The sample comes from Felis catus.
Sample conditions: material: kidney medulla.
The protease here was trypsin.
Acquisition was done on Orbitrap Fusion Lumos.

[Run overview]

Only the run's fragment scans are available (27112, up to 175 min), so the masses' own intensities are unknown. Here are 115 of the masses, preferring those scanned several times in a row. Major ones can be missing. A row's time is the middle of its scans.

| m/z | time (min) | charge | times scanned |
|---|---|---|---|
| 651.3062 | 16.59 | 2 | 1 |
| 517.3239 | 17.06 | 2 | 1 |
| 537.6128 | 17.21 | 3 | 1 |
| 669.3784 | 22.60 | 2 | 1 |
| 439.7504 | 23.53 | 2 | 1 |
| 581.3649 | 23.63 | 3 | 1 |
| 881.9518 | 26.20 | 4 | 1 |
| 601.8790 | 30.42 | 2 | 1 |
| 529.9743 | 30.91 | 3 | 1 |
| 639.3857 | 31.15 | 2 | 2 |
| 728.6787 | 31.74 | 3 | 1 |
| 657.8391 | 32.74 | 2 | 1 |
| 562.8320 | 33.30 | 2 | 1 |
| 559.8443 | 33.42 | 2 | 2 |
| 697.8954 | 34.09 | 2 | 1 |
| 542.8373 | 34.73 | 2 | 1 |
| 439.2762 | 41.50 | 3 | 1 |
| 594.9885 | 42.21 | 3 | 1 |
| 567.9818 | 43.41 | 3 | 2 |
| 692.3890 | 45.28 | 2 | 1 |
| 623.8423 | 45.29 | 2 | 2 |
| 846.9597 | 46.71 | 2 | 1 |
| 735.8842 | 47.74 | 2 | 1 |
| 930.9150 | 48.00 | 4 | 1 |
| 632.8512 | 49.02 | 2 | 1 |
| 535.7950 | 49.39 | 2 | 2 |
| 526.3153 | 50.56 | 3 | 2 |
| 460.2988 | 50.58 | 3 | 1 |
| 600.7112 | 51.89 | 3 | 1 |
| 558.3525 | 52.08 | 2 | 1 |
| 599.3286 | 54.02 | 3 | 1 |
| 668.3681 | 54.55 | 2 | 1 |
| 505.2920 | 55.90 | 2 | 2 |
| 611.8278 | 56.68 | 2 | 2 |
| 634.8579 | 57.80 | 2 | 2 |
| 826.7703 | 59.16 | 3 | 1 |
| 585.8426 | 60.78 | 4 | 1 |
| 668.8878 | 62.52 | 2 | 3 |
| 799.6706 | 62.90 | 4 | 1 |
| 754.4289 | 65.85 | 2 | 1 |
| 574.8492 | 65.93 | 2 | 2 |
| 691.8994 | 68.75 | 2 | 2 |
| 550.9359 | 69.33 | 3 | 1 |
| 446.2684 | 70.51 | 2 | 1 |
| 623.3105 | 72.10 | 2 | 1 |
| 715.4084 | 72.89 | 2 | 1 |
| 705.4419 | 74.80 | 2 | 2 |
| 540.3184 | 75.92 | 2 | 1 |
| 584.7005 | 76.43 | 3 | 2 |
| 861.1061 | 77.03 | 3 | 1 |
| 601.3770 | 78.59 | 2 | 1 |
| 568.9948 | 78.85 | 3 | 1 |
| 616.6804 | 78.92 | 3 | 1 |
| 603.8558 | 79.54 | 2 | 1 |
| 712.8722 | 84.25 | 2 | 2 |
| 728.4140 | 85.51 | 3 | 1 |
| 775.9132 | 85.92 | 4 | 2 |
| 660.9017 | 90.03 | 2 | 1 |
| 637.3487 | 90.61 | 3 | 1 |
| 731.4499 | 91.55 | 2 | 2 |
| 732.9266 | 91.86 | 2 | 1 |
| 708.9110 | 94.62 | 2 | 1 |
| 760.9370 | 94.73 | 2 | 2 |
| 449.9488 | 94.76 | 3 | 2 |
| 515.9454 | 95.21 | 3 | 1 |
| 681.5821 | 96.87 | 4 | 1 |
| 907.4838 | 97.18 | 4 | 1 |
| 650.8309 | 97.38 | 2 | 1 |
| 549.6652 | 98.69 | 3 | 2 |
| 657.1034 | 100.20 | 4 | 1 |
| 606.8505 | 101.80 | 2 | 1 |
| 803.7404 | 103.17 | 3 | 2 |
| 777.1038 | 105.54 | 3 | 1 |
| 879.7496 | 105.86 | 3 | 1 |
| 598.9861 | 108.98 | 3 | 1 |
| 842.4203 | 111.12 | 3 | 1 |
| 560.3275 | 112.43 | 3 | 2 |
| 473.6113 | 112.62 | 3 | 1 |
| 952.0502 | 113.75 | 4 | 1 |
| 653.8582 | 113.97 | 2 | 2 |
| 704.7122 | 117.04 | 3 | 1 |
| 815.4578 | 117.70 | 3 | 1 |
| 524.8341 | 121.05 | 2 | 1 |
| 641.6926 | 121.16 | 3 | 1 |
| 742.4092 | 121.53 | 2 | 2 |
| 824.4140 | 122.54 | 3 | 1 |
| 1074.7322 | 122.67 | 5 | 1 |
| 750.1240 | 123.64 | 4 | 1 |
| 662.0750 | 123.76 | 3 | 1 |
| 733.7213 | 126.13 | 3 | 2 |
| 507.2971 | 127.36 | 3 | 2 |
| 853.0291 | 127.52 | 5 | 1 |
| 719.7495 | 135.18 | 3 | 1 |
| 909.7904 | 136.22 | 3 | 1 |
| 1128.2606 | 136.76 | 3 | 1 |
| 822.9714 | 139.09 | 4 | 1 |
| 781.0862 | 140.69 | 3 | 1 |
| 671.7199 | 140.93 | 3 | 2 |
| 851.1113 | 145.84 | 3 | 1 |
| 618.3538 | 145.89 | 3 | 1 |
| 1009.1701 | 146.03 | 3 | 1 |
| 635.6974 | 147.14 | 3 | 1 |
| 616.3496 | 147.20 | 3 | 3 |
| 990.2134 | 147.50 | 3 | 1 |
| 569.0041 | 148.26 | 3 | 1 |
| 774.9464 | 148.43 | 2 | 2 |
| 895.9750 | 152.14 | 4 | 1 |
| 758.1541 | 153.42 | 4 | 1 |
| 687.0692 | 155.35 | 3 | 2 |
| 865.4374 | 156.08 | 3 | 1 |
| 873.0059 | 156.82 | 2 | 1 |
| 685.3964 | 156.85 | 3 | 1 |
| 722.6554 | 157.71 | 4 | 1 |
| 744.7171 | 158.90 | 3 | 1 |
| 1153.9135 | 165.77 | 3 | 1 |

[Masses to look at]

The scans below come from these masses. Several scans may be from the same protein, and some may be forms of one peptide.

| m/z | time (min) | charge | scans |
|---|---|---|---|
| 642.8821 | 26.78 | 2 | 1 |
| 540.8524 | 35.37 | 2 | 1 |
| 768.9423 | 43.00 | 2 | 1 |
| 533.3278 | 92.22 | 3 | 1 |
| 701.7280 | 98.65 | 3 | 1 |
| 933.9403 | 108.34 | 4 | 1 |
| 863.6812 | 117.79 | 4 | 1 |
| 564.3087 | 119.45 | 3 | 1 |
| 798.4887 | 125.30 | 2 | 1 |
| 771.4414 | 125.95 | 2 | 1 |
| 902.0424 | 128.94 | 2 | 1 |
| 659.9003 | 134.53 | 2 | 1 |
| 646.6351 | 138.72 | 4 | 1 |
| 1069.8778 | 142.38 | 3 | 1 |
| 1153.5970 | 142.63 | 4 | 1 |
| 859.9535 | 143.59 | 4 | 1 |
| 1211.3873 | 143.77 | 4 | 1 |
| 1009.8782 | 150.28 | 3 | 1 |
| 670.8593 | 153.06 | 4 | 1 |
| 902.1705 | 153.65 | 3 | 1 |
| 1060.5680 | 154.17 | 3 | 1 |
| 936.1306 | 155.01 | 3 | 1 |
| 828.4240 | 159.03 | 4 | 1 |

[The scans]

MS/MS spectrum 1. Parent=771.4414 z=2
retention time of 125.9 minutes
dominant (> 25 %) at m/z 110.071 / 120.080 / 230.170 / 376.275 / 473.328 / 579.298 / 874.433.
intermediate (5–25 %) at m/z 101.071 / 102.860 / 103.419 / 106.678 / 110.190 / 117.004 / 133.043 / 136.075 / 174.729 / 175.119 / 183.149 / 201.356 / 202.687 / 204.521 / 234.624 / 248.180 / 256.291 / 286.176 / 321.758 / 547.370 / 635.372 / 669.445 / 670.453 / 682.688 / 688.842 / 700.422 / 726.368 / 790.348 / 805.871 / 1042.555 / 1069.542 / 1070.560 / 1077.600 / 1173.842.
Peptide: (+229.16)-YGEFFPVPK(+229.16)
Probability correct: 0.98
Other contenders: n/a
Source protein: tryptophan--tRNA ligase (WARS2, A0ABI7Z8J9)
Peak identities: 120.080 is immonium F | 136.075 is immonium Y | 230.170 is whole tag | 376.275 is y1 | 473.328 is y2 | 579.298 is b3 | 669.445 is y4 | 726.368 is b4 | 1069.542 is b7

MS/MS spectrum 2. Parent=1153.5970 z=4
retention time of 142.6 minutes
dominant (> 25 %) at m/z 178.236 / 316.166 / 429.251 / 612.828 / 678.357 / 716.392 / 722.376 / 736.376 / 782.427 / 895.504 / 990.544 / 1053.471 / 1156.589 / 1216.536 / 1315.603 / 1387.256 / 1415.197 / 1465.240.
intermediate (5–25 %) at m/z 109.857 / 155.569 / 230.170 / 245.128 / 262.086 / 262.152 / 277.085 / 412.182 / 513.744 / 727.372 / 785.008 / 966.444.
Peptide: TC(+57.02)PK(+229.16)PDDLPFAIVVPVK(+229.16)ASYDPGEQIVYSC(+57.02)QPGYVSR
Probability correct: 0.90
Other contenders: n/a
Source protein: Beta-2-glycoprotein 1 (APOH, A0ABI7X0U0)
Peak identities: 230.170 is whole tag | 245.128 is y2-NH3 | 262.086 is b2 | 262.152 is y2 | 316.166 is int PFA | 412.182 is int PGEQ | 429.251 is int LPFA | 513.744 is b7-NH3^2 | 678.357 is y6 | 716.392 is b4 | 727.372 is b11-H2O^2 | 736.376 is b11^2 | 782.427 is int PK(+229.16)PDD | 895.504 is int PK(+229.16)PDDL | 966.444 is y8 | 1053.471 is y9 | 1156.589 is b8 | 1216.536 is y10 | 1315.603 is y11 | 1415.197 is y23^2

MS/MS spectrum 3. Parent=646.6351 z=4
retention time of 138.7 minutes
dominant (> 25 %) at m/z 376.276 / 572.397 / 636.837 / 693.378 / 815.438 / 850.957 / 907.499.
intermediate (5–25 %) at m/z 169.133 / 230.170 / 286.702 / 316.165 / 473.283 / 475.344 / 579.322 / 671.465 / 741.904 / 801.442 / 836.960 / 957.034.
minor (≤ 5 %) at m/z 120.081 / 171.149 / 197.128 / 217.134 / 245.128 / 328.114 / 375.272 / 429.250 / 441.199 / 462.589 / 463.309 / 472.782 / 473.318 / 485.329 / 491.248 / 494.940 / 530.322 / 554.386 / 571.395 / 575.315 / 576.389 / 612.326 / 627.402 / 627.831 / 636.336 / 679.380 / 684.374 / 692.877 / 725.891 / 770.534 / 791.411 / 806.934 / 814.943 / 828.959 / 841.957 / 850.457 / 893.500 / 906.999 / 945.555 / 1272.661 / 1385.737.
Peptide: (+229.16)-TC(+57.02)PK(+229.16)PDDLPFAIVVPVK(+229.16)
Probability correct: 0.99
Other contenders: n/a
Source protein: Beta-2-glycoprotein 1 (APOH, A0ABI7X0U0)
Peak identities: 120.081 is immonium F | 169.133 is int VP-CO | 197.128 is int VP | 217.134 is int PF-CO | 230.170 is whole tag | 245.128 is int PF | 286.702 is y3^2 | 316.165 is int PFA | 328.114 is int PDD | 376.276 is y1 | 429.250 is int LPFA | 441.199 is int PDDL | 473.283 is b4^2 | 475.344 is y2 | 491.248 is b2 | 554.386 is y3-H2O | 572.397 is y3 | 579.322 is b6^2 | 627.831 is b7-H2O^2 | 636.837 is b7^2 | 671.465 is y4 | 684.374 is b8-H2O^2 | 693.378 is b8^2 | 741.904 is b9^2 | 770.534 is y5 | 815.438 is b10^2 | 841.957 is b11-H2O^2 | 850.957 is b11^2 | 907.499 is b12^2 | 945.555 is b4 | 957.034 is b13^2 | 1272.661 is b7 | 1385.737 is b8

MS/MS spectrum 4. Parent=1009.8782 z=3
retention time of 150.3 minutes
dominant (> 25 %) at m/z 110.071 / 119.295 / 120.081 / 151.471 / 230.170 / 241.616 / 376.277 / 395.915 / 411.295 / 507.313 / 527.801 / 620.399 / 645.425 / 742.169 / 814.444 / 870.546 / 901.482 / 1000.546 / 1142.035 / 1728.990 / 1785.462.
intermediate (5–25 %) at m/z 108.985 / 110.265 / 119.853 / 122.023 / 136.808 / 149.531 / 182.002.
Peptide: (+229.16)-IELNDSVNENSDTVGQIVHIIMK(+229.16) at M+1
Probability correct: 0.85
Other contenders: n/a
Source protein: RELT like 1 (RELL1, A0ABI7ZER6)
Peak identities: 110.071 is immonium H | 230.170 is whole tag | 376.277 is y1 | 507.313 is y2 | 620.399 is y3 | 814.444 is b5 | 870.546 is y5 | 901.482 is b6 | 1000.546 is b7

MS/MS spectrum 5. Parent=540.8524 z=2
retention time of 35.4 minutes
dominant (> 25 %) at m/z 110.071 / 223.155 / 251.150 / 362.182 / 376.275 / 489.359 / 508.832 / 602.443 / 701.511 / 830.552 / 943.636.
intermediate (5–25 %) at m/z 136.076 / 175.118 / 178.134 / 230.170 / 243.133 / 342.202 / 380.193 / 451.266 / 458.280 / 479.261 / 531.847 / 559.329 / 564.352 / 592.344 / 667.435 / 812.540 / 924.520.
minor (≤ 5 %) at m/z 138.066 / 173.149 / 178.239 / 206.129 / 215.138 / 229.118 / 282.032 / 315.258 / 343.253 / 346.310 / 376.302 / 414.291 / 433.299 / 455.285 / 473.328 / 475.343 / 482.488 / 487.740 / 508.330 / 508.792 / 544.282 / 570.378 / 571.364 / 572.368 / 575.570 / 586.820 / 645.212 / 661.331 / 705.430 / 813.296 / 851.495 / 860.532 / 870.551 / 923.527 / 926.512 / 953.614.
Peptide: HLEVLIK(+229.16)
Probability correct: 0.99
Other contenders: n/a
Source protein: Sterol carrier protein 2 (SCP2, A0ABI7ZBT2)
Peak identities: 110.071 is immonium H | 215.138 is int LE-CO | 223.155 is a2 | 229.118 is int EV | 230.170 is whole tag | 243.133 is int LE | 251.150 is b2 | 342.202 is int LEV | 362.182 is b3-H2O | 376.275 is y1 | 380.193 is b3 | 451.266 is a4 | 455.285 is int LEVL | 479.261 is b4 | 489.359 is y2 | 531.847 is parent-H2O^2 | 564.352 is a5 | 592.344 is b5 | 602.443 is y3 | 701.511 is y4 | 705.430 is b6 | 812.540 is y5-H2O | 830.552 is y5 | 943.636 is y6

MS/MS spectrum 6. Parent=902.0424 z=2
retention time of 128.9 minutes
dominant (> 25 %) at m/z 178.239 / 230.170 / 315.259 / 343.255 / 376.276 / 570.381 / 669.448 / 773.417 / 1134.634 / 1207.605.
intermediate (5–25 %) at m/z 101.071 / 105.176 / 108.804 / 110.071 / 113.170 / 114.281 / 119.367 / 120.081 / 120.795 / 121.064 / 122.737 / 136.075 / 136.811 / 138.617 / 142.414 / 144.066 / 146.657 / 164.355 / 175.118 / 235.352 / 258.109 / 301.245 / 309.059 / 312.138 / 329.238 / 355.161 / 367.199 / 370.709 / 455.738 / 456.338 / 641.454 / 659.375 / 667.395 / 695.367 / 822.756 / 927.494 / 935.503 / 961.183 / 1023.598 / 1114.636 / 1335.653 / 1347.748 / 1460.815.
Peptide: (+229.16)-ILNVPQELYQK(+229.16)
Probability correct: 0.99
Other contenders: n/a
Source protein: Acetyl-CoA carboxylase 1 (ACACA, A0ABI8ACI9)
Peak identities: 101.071 is immonium Q | 136.075 is immonium Y | 230.170 is whole tag | 258.109 is int QE | 315.259 is a1 | 343.255 is b1 | 355.161 is int PQE | 376.276 is y1 | 456.338 is b2 | 570.381 is b3 | 641.454 is a4 | 667.395 is y3 | 669.448 is b4 | 1023.598 is b7 | 1134.634 is y7 | 1347.748 is y9 | 1460.815 is y10

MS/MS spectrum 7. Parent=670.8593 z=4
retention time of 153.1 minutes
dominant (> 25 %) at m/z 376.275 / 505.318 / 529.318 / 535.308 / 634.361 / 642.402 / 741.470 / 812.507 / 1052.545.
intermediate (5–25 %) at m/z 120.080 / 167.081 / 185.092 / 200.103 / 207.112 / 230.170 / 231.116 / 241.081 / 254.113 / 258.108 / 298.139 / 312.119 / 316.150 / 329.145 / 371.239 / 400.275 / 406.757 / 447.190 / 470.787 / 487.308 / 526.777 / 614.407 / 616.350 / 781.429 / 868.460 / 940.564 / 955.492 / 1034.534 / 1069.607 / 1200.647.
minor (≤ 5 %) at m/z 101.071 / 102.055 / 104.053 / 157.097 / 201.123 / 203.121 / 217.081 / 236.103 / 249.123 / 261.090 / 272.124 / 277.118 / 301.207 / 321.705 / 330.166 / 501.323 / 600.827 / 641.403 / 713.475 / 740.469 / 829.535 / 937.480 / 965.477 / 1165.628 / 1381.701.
Peptide: (+229.16)-AVEIVAQEMVTDLPSSFEEK(+229.16)
Probability correct: 0.99
Other contenders: n/a
Source protein: Sterol carrier protein 2 (SCP2, A0ABI7ZBT2)
Peak identities: 101.071 is immonium Q | 102.055 is immonium E | 104.053 is immonium M | 120.080 is immonium F | 157.097 is int PS-CO | 167.081 is int PS-H2O | 185.092 is int PS | 200.103 is int AQ | 201.123 is int VT | 203.121 is int MV-CO | 217.081 is int TD | 230.170 is whole tag | 231.116 is int MV | 249.123 is int FE-CO | 254.113 is int PSS-H2O | 258.108 is int QE | 261.090 is int EM | 272.124 is int PSS | 277.118 is int FE | 298.139 is int VTD-H2O | 301.207 is b1 | 316.150 is int VTD | 329.145 is int AQE | 330.166 is int TDL | 376.275 is y1 | 400.275 is b2 | 447.190 is int MVTD | 487.308 is y2-H2O | 501.323 is a3 | 505.318 is y2 | 526.777 is y7^2 | 529.318 is b3 | 614.407 is a4 | 616.350 is y3-H2O | 634.361 is y3 | 642.402 is b4 | 713.475 is a5 | 741.470 is b5 | 781.429 is y4 | 812.507 is b6 | 868.460 is y5 | 937.480 is y6-H2O | 940.564 is b7 | 955.492 is y6 | 1034.534 is y7-H2O | 1052.545 is y7 | 1069.607 is b8 | 1165.628 is y8 | 1200.647 is b9 | 1381.701 is y10

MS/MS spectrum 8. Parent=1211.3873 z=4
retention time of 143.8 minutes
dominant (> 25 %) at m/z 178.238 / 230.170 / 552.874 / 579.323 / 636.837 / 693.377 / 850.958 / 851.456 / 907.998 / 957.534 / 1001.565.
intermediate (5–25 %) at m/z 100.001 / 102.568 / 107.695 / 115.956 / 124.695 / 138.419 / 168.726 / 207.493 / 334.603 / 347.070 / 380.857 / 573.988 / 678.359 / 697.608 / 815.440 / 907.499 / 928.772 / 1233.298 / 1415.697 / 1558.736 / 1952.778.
Peptide: (+229.16)-TC(+57.02)PK(+229.16)PDDLPFAIVVPVK(+229.16)ASYDPGEQIVYSC(+57.02)QPGYVSR at M+2
Probability correct: 0.40
Other contenders: (+229.16)-TC(+57.02)PK(+229.16)PDDLPFAIVVPVK(+229.16)ASYDPGEQ(+0.98)IVYSC(+57.02)QPGYVSR at M+1, 0.10; (+229.16)-TC(+57.02)PK(+229.16)PDDLPFAIVVPVK(+229.16)ASYDPGEQIVYSC(+57.02)Q(+0.98)PGYVSR at M+1, 0.10
Source protein: Beta-2-glycoprotein 1 (APOH, A0ABI7X0U0), if the peptide is right
Peak identities (first sequence): 230.170 is whole tag | 579.323 is b6^2 | 636.837 is b7^2 | 678.359 is y6 | 693.377 is b8^2 | 815.440 is b10^2 | 850.958 is b11^2 | 851.456 is b11^2 13C | 907.499 is b12^2 | 907.998 is b12^2 13C

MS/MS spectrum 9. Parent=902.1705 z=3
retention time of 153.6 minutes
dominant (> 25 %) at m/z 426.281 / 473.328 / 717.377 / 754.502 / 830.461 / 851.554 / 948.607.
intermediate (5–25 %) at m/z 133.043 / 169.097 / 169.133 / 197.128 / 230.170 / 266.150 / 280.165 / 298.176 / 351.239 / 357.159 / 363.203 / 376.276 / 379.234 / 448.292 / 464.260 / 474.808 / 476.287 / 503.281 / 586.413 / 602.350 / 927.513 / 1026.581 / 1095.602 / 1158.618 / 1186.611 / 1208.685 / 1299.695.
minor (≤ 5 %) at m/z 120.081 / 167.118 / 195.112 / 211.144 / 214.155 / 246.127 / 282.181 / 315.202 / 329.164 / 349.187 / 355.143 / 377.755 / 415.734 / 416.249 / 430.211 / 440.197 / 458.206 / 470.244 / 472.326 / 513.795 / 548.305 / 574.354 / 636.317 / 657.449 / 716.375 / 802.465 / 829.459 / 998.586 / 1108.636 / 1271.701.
Peptide: (+229.16)-WSVDLPVC(+57.02)LPVTC(+57.02)PPPAIPK(+229.16)
Probability correct: 0.99
Other contenders: n/a
Source protein: Beta-2-glycoprotein 1 (APOH, A0ABI7X0U0)
Peak identities: 133.043 is immonium C(cam) | 167.118 is int PP-CO | 169.097 is int PA | 169.133 is int PV-CO | 195.112 is int PP | 197.128 is int PV | 211.144 is int LP | 230.170 is whole tag | 266.150 is int PPA | 280.165 is int PVT-H2O | 282.181 is int PAI | 298.176 is int PVT | 355.143 is int C(+57.02)PP | 357.159 is int PVC(+57.02) | 363.203 is int PPPA | 376.276 is y1 | 377.755 is y5^2 | 379.234 is int PPAI | 416.249 is b1 | 426.281 is y6^2 | 458.206 is int PVTC(+57.02) | 470.244 is int LPVC(+57.02) | 473.328 is y2 | 474.808 is y7^2 | 476.287 is int PPPAI | 503.281 is b2 | 574.354 is a3 | 586.413 is y3 | 602.350 is b3 | 657.449 is y4 | 717.377 is b4 | 754.502 is y5 | 802.465 is a5 | 830.461 is b5 | 851.554 is y6 | 927.513 is b6 | 948.607 is y7 | 998.586 is a7 | 1026.581 is b7 | 1108.636 is y8 | 1158.618 is a8 | 1186.611 is b8 | 1271.701 is a9 | 1299.695 is b9

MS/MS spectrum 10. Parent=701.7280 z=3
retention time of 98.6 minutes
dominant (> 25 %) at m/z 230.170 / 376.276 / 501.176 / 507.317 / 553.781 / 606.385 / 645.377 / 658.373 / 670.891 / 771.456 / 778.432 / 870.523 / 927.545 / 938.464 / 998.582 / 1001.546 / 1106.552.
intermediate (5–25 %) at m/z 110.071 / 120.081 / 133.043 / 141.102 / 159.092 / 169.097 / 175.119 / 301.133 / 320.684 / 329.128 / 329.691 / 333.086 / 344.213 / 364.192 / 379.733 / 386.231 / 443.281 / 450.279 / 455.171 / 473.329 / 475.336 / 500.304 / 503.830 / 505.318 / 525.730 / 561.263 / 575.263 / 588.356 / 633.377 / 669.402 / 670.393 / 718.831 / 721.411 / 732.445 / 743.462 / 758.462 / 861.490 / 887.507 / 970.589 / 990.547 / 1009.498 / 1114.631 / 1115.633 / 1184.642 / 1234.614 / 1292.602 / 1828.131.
Peptide: (+229.16)-SSAIGIENIQEVQEK(+229.16)
Probability correct: 0.99
Other contenders: n/a
Source protein: Rap-GAP domain-containing protein (RAP1GAP, A0ABI8AHA6)
Peak identities: 230.170 is whole tag | 376.276 is y1 | 505.318 is y2 | 588.356 is b4 | 633.377 is y3 | 645.377 is b5 | 732.445 is y4 | 758.462 is b6 | 861.490 is y5 | 887.507 is b7 | 1001.546 is b8 | 1114.631 is b9 | 1115.633 is b9 13C
Probably co-isolated: (+229.16)-NVGTGLVGAPAC(+57.02)GDVMK(+229.16) (3+, m/z 702.05): 443.281 is b2 | 500.304 is b3 | 507.317 is y2 | 606.385 is y3 | 658.373 is b5 | 721.411 is y4 | 771.456 is b6 | 778.432 is y5 | 870.523 is b7 | 927.545 is b8 | 938.464 is y6 | 998.582 is b9 | 1009.498 is y7 | 1106.552 is y8 | 1234.614 is y10

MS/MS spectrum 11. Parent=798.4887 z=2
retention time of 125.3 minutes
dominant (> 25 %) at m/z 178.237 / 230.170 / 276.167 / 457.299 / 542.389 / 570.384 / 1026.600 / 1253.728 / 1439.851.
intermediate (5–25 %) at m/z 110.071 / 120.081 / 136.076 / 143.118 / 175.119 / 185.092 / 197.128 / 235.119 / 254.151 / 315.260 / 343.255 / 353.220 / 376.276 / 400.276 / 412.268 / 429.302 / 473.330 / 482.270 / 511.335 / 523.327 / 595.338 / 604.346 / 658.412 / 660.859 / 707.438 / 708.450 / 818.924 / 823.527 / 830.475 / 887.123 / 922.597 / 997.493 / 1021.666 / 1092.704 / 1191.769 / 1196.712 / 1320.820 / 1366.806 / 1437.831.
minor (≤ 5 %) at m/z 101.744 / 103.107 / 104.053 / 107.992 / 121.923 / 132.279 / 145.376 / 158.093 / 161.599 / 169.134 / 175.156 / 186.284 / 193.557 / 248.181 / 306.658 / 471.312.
Peptide: (+229.16)-LGGIPVGVVAVETR
Probability correct: 0.99
Other contenders: n/a
Source protein: Acetyl-CoA carboxylase 1 (ACACA, A0ABI8ACI9)
Peak identities: 158.093 is y1-NH3 | 169.134 is int PV-CO | 175.119 is y1 | 197.128 is int PV | 230.170 is whole tag | 254.151 is int PVG | 276.167 is y2 | 315.260 is a1 | 343.255 is b1 | 353.220 is int PVGV | 400.276 is b2 | 429.302 is a3 | 457.299 is b3 | 523.327 is int PVGVVA | 542.389 is a4 | 570.384 is b4 | 823.527 is b7 | 830.475 is y8 | 922.597 is b8 | 1021.666 is b9 | 1026.600 is y10 | 1092.704 is b10 | 1191.769 is b11 | 1196.712 is y12 | 1253.728 is y13 | 1320.820 is b12

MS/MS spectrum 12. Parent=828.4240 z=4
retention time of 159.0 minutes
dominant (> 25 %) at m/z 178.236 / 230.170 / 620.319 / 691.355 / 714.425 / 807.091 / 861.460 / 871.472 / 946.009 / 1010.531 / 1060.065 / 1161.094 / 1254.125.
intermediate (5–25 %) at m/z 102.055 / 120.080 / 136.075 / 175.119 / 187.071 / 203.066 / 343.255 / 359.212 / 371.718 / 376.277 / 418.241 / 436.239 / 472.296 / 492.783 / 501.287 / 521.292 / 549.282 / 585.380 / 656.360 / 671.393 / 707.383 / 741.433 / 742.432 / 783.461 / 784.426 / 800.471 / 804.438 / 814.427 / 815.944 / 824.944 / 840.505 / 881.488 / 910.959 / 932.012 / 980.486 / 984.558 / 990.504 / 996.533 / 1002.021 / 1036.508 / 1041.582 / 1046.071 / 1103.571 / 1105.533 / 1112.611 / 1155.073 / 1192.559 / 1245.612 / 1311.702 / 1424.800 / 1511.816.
Peptide: (+229.16)-AAELGAELGAQAISHLEEVSDEGIAAMATAR
Probability correct: 0.99
Other contenders: n/a
Source protein: Probable imidazolonepropionase (AMDHD1, A0ABI7XUB9)
Peak identities: 102.055 is immonium E | 175.119 is y1 | 187.071 is int EG | 203.066 is int SD | 230.170 is whole tag | 418.241 is y4 | 501.287 is b3 | 549.282 is y5 | 620.319 is y6 | 671.393 is b5 | 691.355 is y7 | 742.432 is b6 | 804.438 is y8 | 815.944 is b15-H2O^2 | 824.944 is b15^2 | 861.460 is y9 | 871.472 is b7 | 881.488 is b16^2 | 946.009 is b17^2 | 980.486 is y29^3 | 984.558 is b8 | 990.504 is y10 | 1002.021 is b18-NH3^2 | 1010.531 is b18^2 | 1041.582 is b9 | 1060.065 is b19^2 | 1103.571 is b20^2 | 1105.533 is y11 | 1112.611 is b10 | 1155.073 is y23-H2O^2 | 1161.094 is b21^2 | 1192.559 is y12 | 1245.612 is b23-NH3^2 | 1254.125 is b23^2 | 1311.702 is b12 | 1424.800 is b13 | 1511.816 is b14

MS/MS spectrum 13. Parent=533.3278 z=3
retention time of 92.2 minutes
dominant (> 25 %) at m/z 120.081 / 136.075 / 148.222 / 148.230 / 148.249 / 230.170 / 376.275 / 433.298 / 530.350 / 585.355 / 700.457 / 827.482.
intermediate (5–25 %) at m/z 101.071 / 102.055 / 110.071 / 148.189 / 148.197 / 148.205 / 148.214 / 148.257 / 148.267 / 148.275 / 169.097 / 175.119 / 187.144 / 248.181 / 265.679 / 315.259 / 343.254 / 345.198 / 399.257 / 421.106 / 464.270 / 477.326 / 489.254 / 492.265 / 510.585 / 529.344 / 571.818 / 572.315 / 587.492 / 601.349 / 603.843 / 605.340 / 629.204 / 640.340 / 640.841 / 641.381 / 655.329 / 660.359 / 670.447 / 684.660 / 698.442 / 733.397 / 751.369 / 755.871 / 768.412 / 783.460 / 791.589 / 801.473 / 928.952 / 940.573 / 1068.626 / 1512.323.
Peptide: (+229.16)-LQNLQ(+0.98)LQPGK(+229.16)
Probability correct: 0.99
Other contenders: n/a
Source protein: Sterol carrier protein 2 (SCP2, A0ABI7ZBT2)
Peak identities: 101.071 is immonium Q | 230.170 is whole tag | 265.679 is y3^2 | 315.259 is a1 | 343.254 is b1 | 376.275 is y1 | 433.298 is y2 | 530.350 is y3 | 585.355 is b3 | 641.381 is y4-NH3 | 670.447 is a4 | 698.442 is b4 | 827.482 is b5 | 940.573 is b6 | 1068.626 is b7

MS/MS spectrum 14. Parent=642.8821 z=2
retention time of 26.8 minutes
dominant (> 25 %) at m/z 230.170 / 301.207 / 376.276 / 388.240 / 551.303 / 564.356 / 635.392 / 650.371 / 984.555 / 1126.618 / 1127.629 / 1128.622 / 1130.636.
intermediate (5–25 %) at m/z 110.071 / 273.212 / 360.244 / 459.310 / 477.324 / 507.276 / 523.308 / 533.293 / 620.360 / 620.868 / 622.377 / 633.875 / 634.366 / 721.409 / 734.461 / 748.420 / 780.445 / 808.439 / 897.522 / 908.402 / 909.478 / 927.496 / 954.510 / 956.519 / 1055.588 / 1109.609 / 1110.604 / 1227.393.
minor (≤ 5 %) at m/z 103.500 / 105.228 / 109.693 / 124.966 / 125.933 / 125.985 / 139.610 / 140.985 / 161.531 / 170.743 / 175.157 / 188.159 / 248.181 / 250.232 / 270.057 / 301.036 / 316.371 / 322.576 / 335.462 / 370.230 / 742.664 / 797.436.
Peptide: (+229.16)-ASYVASTK(+229.16)
Probability correct: 0.99
Other contenders: n/a
Source protein: Catenin alpha 1 (CTNNA1, A0ABI7ZCV9)
Peak identities: 230.170 is whole tag | 273.212 is a1 | 301.207 is b1 | 360.244 is a2 | 370.230 is b2-H2O | 376.276 is y1 | 388.240 is b2 | 459.310 is y2-H2O | 477.324 is y2 | 523.308 is a3 | 533.293 is b3-H2O | 551.303 is b3 | 564.356 is y3 | 622.377 is a4 | 633.875 is parent-H2O^2 | 634.366 is parent-NH3^2 | 635.392 is y4 | 650.371 is b4 | 721.409 is b5 | 734.461 is y5 | 780.445 is a6 | 808.439 is b6 | 897.522 is y6 | 984.555 is y7

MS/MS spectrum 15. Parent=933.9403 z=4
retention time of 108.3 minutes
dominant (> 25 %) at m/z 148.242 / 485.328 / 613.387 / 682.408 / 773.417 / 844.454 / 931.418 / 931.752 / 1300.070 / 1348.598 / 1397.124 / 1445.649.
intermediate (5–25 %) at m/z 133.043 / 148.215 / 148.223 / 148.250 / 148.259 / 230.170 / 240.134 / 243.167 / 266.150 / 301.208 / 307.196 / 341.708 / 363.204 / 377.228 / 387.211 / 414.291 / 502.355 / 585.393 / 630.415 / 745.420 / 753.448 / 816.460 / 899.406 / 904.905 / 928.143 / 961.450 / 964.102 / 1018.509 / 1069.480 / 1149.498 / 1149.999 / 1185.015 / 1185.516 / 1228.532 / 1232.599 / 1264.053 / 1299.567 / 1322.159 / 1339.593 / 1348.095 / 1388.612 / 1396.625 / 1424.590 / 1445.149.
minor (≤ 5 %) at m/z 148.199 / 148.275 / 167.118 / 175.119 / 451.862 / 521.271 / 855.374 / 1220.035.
Peptide: (+229.16)-ALAQC(+57.02)APPPAASAC(+57.02)SELVREPGC(+57.02)GC(+57.02)C(+57.02)LTC(+57.02)ALR
Probability correct: 0.99
Other contenders: n/a
Source protein: Insulin-like growth factor-binding protein 3 (IGFBP3, A0ABI7X3Y3)
Peak identities: 133.043 is immonium C(cam) | 175.119 is y1 | 230.170 is whole tag | 240.134 is int PAA | 266.150 is int APP | 301.208 is b1 | 363.204 is int APPP | 414.291 is b2 | 485.328 is b3 | 521.271 is int PPPAAS | 585.393 is a4 | 613.387 is b4 | 745.420 is a5 | 773.417 is b5 | 816.460 is a6 | 844.454 is b6 | 855.374 is y14^2 | 904.905 is y15^2 | 931.418 is y25^3 | 931.752 is y25^3 13C | 961.450 is y16^2 | 1069.480 is y18^2 | 1149.498 is y19^2 | 1149.999 is y19^2 13C | 1185.015 is y20^2 | 1185.516 is y20^2 13C | 1228.532 is y21^2 | 1264.053 is y22^2 | 1299.567 is y23^2 | 1339.593 is y24-NH3^2 | 1348.095 is y24^2 | 1396.625 is y25^2 | 1424.590 is y12 | 1445.149 is y26^2

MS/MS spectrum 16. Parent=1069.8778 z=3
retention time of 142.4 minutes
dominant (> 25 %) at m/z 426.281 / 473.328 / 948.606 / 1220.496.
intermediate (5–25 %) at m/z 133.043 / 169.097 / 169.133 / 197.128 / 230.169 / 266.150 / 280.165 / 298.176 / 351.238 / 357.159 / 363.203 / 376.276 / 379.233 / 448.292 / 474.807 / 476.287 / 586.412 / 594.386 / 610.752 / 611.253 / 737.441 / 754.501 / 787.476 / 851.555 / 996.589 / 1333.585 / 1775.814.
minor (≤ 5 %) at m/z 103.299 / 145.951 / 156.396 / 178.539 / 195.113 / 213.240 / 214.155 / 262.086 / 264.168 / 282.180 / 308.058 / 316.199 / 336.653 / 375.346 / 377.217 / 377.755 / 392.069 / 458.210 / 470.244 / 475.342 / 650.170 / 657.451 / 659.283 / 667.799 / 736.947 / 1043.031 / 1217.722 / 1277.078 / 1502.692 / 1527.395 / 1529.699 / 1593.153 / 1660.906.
Relative to scan 9, the neutral mass is about 503.12 Da heavier. Shared peaks include scan 9's y3, y4, y5, y5^2, y6, y6^2, y7 and y7^2. Shifted by that mass: that scan's b4 to 1220.496 (b10 here), b5 to 1333.585 (b11 here), b7 to 1529.699 (b13 here).
Peptide: C(+57.02)TEEGRWSVDLPVC(+57.02)LPVTC(+57.02)PPPAIPK(+229.16)
Probability correct: 0.90
Other contenders: n/a
Source protein: Beta-2-glycoprotein 1 (APOH, A0ABI7X0U0)
Peak identities: 133.043 is a1 | 169.097 is int PA | 169.133 is int PV-CO | 195.113 is int PP | 197.128 is int PV | 230.169 is whole tag | 262.086 is b2 | 266.150 is int PPA | 280.165 is int PVT-H2O | 282.180 is int PAI | 298.176 is int PVT | 357.159 is int PVC(+57.02) | 363.203 is int PPPA | 376.276 is y1 | 377.755 is y5^2 | 379.233 is int PPAI | 426.281 is y6^2 | 458.210 is int PVTC(+57.02) | 470.244 is int LPVC(+57.02) | 473.328 is y2 | 474.807 is y7^2 | 476.287 is int PPPAI | 586.412 is y3 | 610.752 is b10^2 | 611.253 is b10^2 13C | 657.451 is y4 | 754.501 is y5 | 851.555 is y6 | 948.606 is y7 | 1220.496 is b10 | 1333.585 is b11 | 1529.699 is b13 | 1660.906 is y13-H2O

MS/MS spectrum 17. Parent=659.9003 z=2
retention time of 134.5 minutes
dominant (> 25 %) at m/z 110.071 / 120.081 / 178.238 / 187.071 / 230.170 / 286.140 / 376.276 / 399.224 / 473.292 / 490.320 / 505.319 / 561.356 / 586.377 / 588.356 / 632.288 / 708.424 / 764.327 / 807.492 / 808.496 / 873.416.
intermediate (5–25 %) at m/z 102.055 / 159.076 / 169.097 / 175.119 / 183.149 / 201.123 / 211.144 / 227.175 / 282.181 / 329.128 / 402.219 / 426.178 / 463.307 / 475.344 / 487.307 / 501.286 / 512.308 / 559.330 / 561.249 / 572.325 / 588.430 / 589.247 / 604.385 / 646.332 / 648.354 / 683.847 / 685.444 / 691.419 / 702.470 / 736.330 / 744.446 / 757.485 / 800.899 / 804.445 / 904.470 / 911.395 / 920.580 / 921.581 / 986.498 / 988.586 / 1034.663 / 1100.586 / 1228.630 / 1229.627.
Peptide: no confident match

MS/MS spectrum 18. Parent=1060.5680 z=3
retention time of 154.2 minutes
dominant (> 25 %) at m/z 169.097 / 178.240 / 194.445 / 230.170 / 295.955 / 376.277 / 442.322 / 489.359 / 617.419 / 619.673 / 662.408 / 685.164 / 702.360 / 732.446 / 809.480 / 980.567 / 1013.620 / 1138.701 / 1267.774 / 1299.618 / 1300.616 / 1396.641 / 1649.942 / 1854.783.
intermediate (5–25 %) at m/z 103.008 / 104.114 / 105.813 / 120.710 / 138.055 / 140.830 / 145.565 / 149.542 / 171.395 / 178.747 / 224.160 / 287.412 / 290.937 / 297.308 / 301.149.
Peptide: no peptide assigned

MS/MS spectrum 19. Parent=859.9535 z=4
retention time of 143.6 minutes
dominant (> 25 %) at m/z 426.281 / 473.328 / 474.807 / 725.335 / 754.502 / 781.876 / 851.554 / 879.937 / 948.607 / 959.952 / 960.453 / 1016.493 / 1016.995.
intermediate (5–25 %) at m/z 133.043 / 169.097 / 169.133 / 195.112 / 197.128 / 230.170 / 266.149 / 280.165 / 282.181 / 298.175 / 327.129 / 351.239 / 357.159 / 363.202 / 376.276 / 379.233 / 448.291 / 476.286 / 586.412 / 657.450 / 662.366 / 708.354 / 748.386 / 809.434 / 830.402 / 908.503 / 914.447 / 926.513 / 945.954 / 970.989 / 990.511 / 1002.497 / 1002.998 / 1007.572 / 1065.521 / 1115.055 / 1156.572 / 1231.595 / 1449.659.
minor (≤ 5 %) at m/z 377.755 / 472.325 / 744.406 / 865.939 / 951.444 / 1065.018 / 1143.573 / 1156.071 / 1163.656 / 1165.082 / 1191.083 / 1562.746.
Compared with scan 16, this peptide measures about 229.17 Da heavier. Shared peaks include scan 16's y3, y4, y5, y5^2, y6, y6^2, y7 and y7^2. Moved by the same mass, divided by the ion's charge: scan 16's b10 to 1449.659, b10^2 to 725.335, b11 to 1562.746.
Peptide: (+229.16)-C(+57.02)TEEGRWSVDLPVC(+57.02)LPVTC(+57.02)PPPAIPK(+229.16)
Probability correct: 0.99
Other contenders: n/a
Source protein: Beta-2-glycoprotein 1 (APOH, A0ABI7X0U0)
Peak identities: 133.043 is immonium C(cam) | 169.097 is int PA | 169.133 is int PV-CO | 195.112 is int PP | 197.128 is int PV | 230.170 is whole tag | 266.149 is int PPA | 280.165 is int PVT-H2O | 282.181 is int PAI | 298.175 is int PVT | 357.159 is int PVC(+57.02) | 363.202 is int PPPA | 376.276 is y1 | 377.755 is y5^2 | 379.233 is int PPAI | 426.281 is y6^2 | 473.328 is y2 | 474.807 is y7^2 | 476.286 is int PPPAI | 586.412 is y3 | 657.450 is y4 | 725.335 is b10^2 | 754.502 is y5 | 781.876 is b11^2 | 830.402 is b12^2 | 851.554 is y6 | 879.937 is b13^2 | 948.607 is y7 | 951.444 is b14-NH3^2 | 959.952 is b14^2 | 960.453 is b14^2 13C | 1016.493 is b15^2 | 1016.995 is b15^2 13C | 1065.018 is b16^2 | 1065.521 is b16^2 13C | 1156.071 is b18-H2O^2 | 1156.572 is b18-NH3^2 | 1165.082 is b18^2 | 1449.659 is b10 | 1562.746 is b11
Probably co-isolated: (+229.16)-GM(+15.99)SLNLEPDNVGVVVFGNDK(+229.16) (3+, m/z 860.12): 662.366 is y4 | 748.386 is b5 | 809.434 is y5 | 908.503 is y6 | 990.511 is b7 | 1007.572 is y7 | 1163.656 is y9

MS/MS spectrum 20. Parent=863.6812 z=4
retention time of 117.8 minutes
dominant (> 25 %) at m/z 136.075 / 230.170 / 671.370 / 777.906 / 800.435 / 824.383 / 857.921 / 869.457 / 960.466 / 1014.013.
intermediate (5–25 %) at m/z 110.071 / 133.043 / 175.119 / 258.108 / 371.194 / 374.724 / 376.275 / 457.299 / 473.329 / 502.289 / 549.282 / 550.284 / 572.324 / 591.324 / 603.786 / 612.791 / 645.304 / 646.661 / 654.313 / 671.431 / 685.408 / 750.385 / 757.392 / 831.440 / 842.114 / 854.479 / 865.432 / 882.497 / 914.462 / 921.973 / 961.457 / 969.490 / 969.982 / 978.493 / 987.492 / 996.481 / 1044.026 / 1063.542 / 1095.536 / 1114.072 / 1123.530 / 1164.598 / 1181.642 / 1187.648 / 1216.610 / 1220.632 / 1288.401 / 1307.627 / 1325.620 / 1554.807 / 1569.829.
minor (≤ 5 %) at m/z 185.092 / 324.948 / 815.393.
Peptide: (+229.16)-VQDLDC(+57.02)YTTVAQLC(+57.02)PFEK(+229.16)PGTHC(+57.02)PR at M+1
Probability correct: 0.99
Other contenders: n/a
Source protein: LCCL domain-containing protein (CRISPLD2, A0ABI7WHY0)
Peak identities: 110.071 is immonium H | 133.043 is immonium C(cam) | 136.075 is immonium Y | 175.119 is y1 | 230.170 is whole tag | 457.299 is b2 | 572.324 is b3 | 591.324 is y8^2 | 685.408 is b4 | 777.906 is y11^2 | 800.435 is b5 | 824.383 is y7 | 857.921 is y12^2 | 914.462 is y13^2 | 960.466 is b6 | 969.490 is y14-H2O^2 | 969.982 is y14-NH3^2 | 978.493 is y14^2 | 1014.013 is y15^2 | 1063.542 is y16^2 | 1095.536 is a7 | 1114.072 is y17^2 | 1123.530 is b7 | 1164.598 is y18^2 | 1181.642 is y8 | 1325.620 is b9 | 1554.807 is y11

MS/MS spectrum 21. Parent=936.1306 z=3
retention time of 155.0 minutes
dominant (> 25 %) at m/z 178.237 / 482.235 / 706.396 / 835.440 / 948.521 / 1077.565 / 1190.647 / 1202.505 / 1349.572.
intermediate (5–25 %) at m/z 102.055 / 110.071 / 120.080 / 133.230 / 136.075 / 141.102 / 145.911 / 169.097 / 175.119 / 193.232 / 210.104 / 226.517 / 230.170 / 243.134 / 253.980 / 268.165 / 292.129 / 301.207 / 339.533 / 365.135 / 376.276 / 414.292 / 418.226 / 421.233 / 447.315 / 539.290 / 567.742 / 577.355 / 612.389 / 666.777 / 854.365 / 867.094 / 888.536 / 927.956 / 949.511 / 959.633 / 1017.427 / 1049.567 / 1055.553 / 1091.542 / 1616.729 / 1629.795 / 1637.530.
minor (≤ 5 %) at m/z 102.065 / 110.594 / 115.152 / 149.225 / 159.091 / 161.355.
Peptide: (+229.16)-ALYEELELPAVFGQYQEDSYGR
Probability correct: 0.99
Other contenders: n/a
Source protein: Farnesyl pyrophosphate synthase (FDPS, A0ABI7WY04)
Peak identities: 102.055 is immonium E | 120.080 is immonium F | 136.075 is immonium Y | 141.102 is int PA-CO | 169.097 is int PA | 175.119 is y1 | 230.170 is whole tag | 243.134 is int EL | 268.165 is int PAV | 292.129 is int QY | 301.207 is b1 | 414.292 is b2 | 482.235 is y4 | 577.355 is b3 | 666.777 is y11-NH3^2 | 706.396 is b4 | 835.440 is b5 | 854.365 is y7 | 948.521 is b6 | 1017.427 is y8 | 1049.567 is a7 | 1077.565 is b7 | 1190.647 is b8 | 1202.505 is y10 | 1349.572 is y11 | 1616.729 is y14

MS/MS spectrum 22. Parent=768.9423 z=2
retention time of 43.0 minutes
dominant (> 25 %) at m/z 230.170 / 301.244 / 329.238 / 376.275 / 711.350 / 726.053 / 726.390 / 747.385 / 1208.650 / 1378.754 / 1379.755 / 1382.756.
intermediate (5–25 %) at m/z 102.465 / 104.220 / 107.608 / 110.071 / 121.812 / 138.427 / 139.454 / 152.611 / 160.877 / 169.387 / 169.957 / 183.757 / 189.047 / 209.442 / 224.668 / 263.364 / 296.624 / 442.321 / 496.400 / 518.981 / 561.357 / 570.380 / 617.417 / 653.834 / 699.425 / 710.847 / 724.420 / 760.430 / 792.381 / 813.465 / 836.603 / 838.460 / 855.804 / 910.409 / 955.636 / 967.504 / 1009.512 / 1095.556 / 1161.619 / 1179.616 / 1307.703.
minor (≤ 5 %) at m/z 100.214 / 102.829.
Peptide: (+229.16)-VLQENYGQK(+229.16)
Probability correct: 0.99
Other contenders: n/a
Source protein: Farnesyl pyrophosphate synthase (FDPS, A0ABI7WY04)
Peak identities: 230.170 is whole tag | 301.244 is a1 | 329.238 is b1 | 376.275 is y1 | 442.321 is b2 | 561.357 is y3 | 570.380 is b3 | 699.425 is b4 | 724.420 is y4 | 760.430 is parent-NH3^2 | 813.465 is b5 | 838.460 is y5 | 967.504 is y6 | 1095.556 is y7 | 1161.619 is b8 | 1208.650 is y8

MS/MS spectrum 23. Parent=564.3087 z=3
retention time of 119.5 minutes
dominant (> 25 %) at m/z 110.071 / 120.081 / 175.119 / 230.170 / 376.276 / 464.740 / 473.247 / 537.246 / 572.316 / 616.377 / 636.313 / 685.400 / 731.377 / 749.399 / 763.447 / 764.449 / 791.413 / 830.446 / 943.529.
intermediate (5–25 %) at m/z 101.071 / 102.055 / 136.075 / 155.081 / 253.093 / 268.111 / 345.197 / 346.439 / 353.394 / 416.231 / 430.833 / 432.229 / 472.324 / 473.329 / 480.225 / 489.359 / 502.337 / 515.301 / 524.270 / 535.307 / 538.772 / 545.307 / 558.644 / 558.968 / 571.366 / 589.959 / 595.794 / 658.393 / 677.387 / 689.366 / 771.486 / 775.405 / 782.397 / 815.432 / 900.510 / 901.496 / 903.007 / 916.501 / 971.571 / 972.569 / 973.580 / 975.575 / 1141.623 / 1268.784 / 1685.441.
Peptide: (+229.16)-DAFIDHFNITIR
Probability correct: 0.99
Other contenders: n/a
Source protein: SAM domain-containing protein (SAMD9L, A0ABI7WMZ1)
Peak identities: 110.071 is immonium H | 120.081 is immonium F | 175.119 is y1 | 230.170 is whole tag | 345.197 is b1 | 416.231 is b2 | 464.740 is b6^2 | 502.337 is y4 | 535.307 is a3 | 616.377 is y5 | 763.447 is y6 | 791.413 is b5 | 900.510 is y7

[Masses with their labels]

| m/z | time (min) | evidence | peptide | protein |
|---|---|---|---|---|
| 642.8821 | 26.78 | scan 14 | (+229.16)-ASYVASTK(+229.16) | CTNNA1 |
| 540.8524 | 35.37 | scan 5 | HLEVLIK(+229.16) | SCP2 |
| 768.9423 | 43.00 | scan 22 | (+229.16)-VLQENYGQK(+229.16) | FDPS |
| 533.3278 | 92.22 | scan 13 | (+229.16)-LQNLQ(+0.98)LQPGK(+229.16) | SCP2 |
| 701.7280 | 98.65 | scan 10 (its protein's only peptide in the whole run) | (+229.16)-SSAIGIENIQEVQEK(+229.16) | RAP1GAP (rests on one peptide) |
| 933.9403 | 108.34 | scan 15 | (+229.16)-ALAQC(+57.02)APPPAASAC(+57.02)SELVREPGC(+57.02)GC(+57.02)C(+57.02)LTC(+57.02)ALR | IGFBP3 |
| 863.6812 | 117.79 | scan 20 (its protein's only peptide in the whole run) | (+229.16)-VQDLDC(+57.02)YTTVAQLC(+57.02)PFEK(+229.16)PGTHC(+57.02)PR at M+1 | CRISPLD2 (rests on one peptide) |
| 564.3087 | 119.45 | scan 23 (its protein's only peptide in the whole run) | (+229.16)-DAFIDHFNITIR | SAMD9L (rests on one peptide) |
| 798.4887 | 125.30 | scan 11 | (+229.16)-LGGIPVGVVAVETR | ACACA |
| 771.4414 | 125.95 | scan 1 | (+229.16)-YGEFFPVPK(+229.16) | WARS2 |
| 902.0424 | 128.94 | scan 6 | (+229.16)-ILNVPQELYQK(+229.16) | ACACA |
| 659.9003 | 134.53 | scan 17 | unassigned | - |
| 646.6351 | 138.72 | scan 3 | (+229.16)-TC(+57.02)PK(+229.16)PDDLPFAIVVPVK(+229.16) | APOH |
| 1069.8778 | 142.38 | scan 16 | C(+57.02)TEEGRWSVDLPVC(+57.02)LPVTC(+57.02)PPPAIPK(+229.16) | APOH |
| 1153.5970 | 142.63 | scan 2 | TC(+57.02)PK(+229.16)PDDLPFAIVVPVK(+229.16)ASYDPGEQIVYSC(+57.02)QPGYVSR | APOH |
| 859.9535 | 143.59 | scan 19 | (+229.16)-C(+57.02)TEEGRWSVDLPVC(+57.02)LPVTC(+57.02)PPPAIPK(+229.16) | APOH |
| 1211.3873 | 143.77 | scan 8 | (+229.16)-TC(+57.02)PK(+229.16)PDDLPFAIVVPVK(+229.16)ASYDPGEQIVYSC(+57.02)QPGYVSR at M+2 (only a guess) | APOH, if the peptide is right |
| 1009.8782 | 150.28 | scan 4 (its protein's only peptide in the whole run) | (+229.16)-IELNDSVNENSDTVGQIVHIIMK(+229.16) at M+1 | RELL1 (rests on one peptide) |
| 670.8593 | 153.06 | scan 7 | (+229.16)-AVEIVAQEMVTDLPSSFEEK(+229.16) | SCP2 |
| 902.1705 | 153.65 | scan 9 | (+229.16)-WSVDLPVC(+57.02)LPVTC(+57.02)PPPAIPK(+229.16) | APOH |
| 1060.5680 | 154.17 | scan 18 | unassigned | - |
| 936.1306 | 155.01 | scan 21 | (+229.16)-ALYEELELPAVFGQYQEDSYGR | FDPS |
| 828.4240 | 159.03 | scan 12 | (+229.16)-AAELGAELGAQAISHLEEVSDEGIAAMATAR | AMDHD1 |

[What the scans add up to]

- Scans 2, 3, 9, 16 and 19: 4 peptides of Beta-2-glycoprotein 1 (APOH, A0ABI7X0U0). These scans cover residues 22-58 and 124-149 of its 345 residues. Scan 8 may belong here too.
- Scans 5, 7 and 13: 3 peptides of Sterol carrier protein 2 (SCP2, A0ABI7ZBT2). These scans cover residues 161-167, 269-288 and 550-559 of its 562 residues.
- Scans 6 and 11: 2 peptides of Acetyl-CoA carboxylase 1 (ACACA, A0ABI8ACI9). These scans cover residues 317-327 and 2017-2030 of its 2385 residues.
- Scans 21 and 22: 2 peptides of Farnesyl pyrophosphate synthase (FDPS, A0ABI7WY04). These scans cover residues 471-479 and 489-510 of its 539 residues.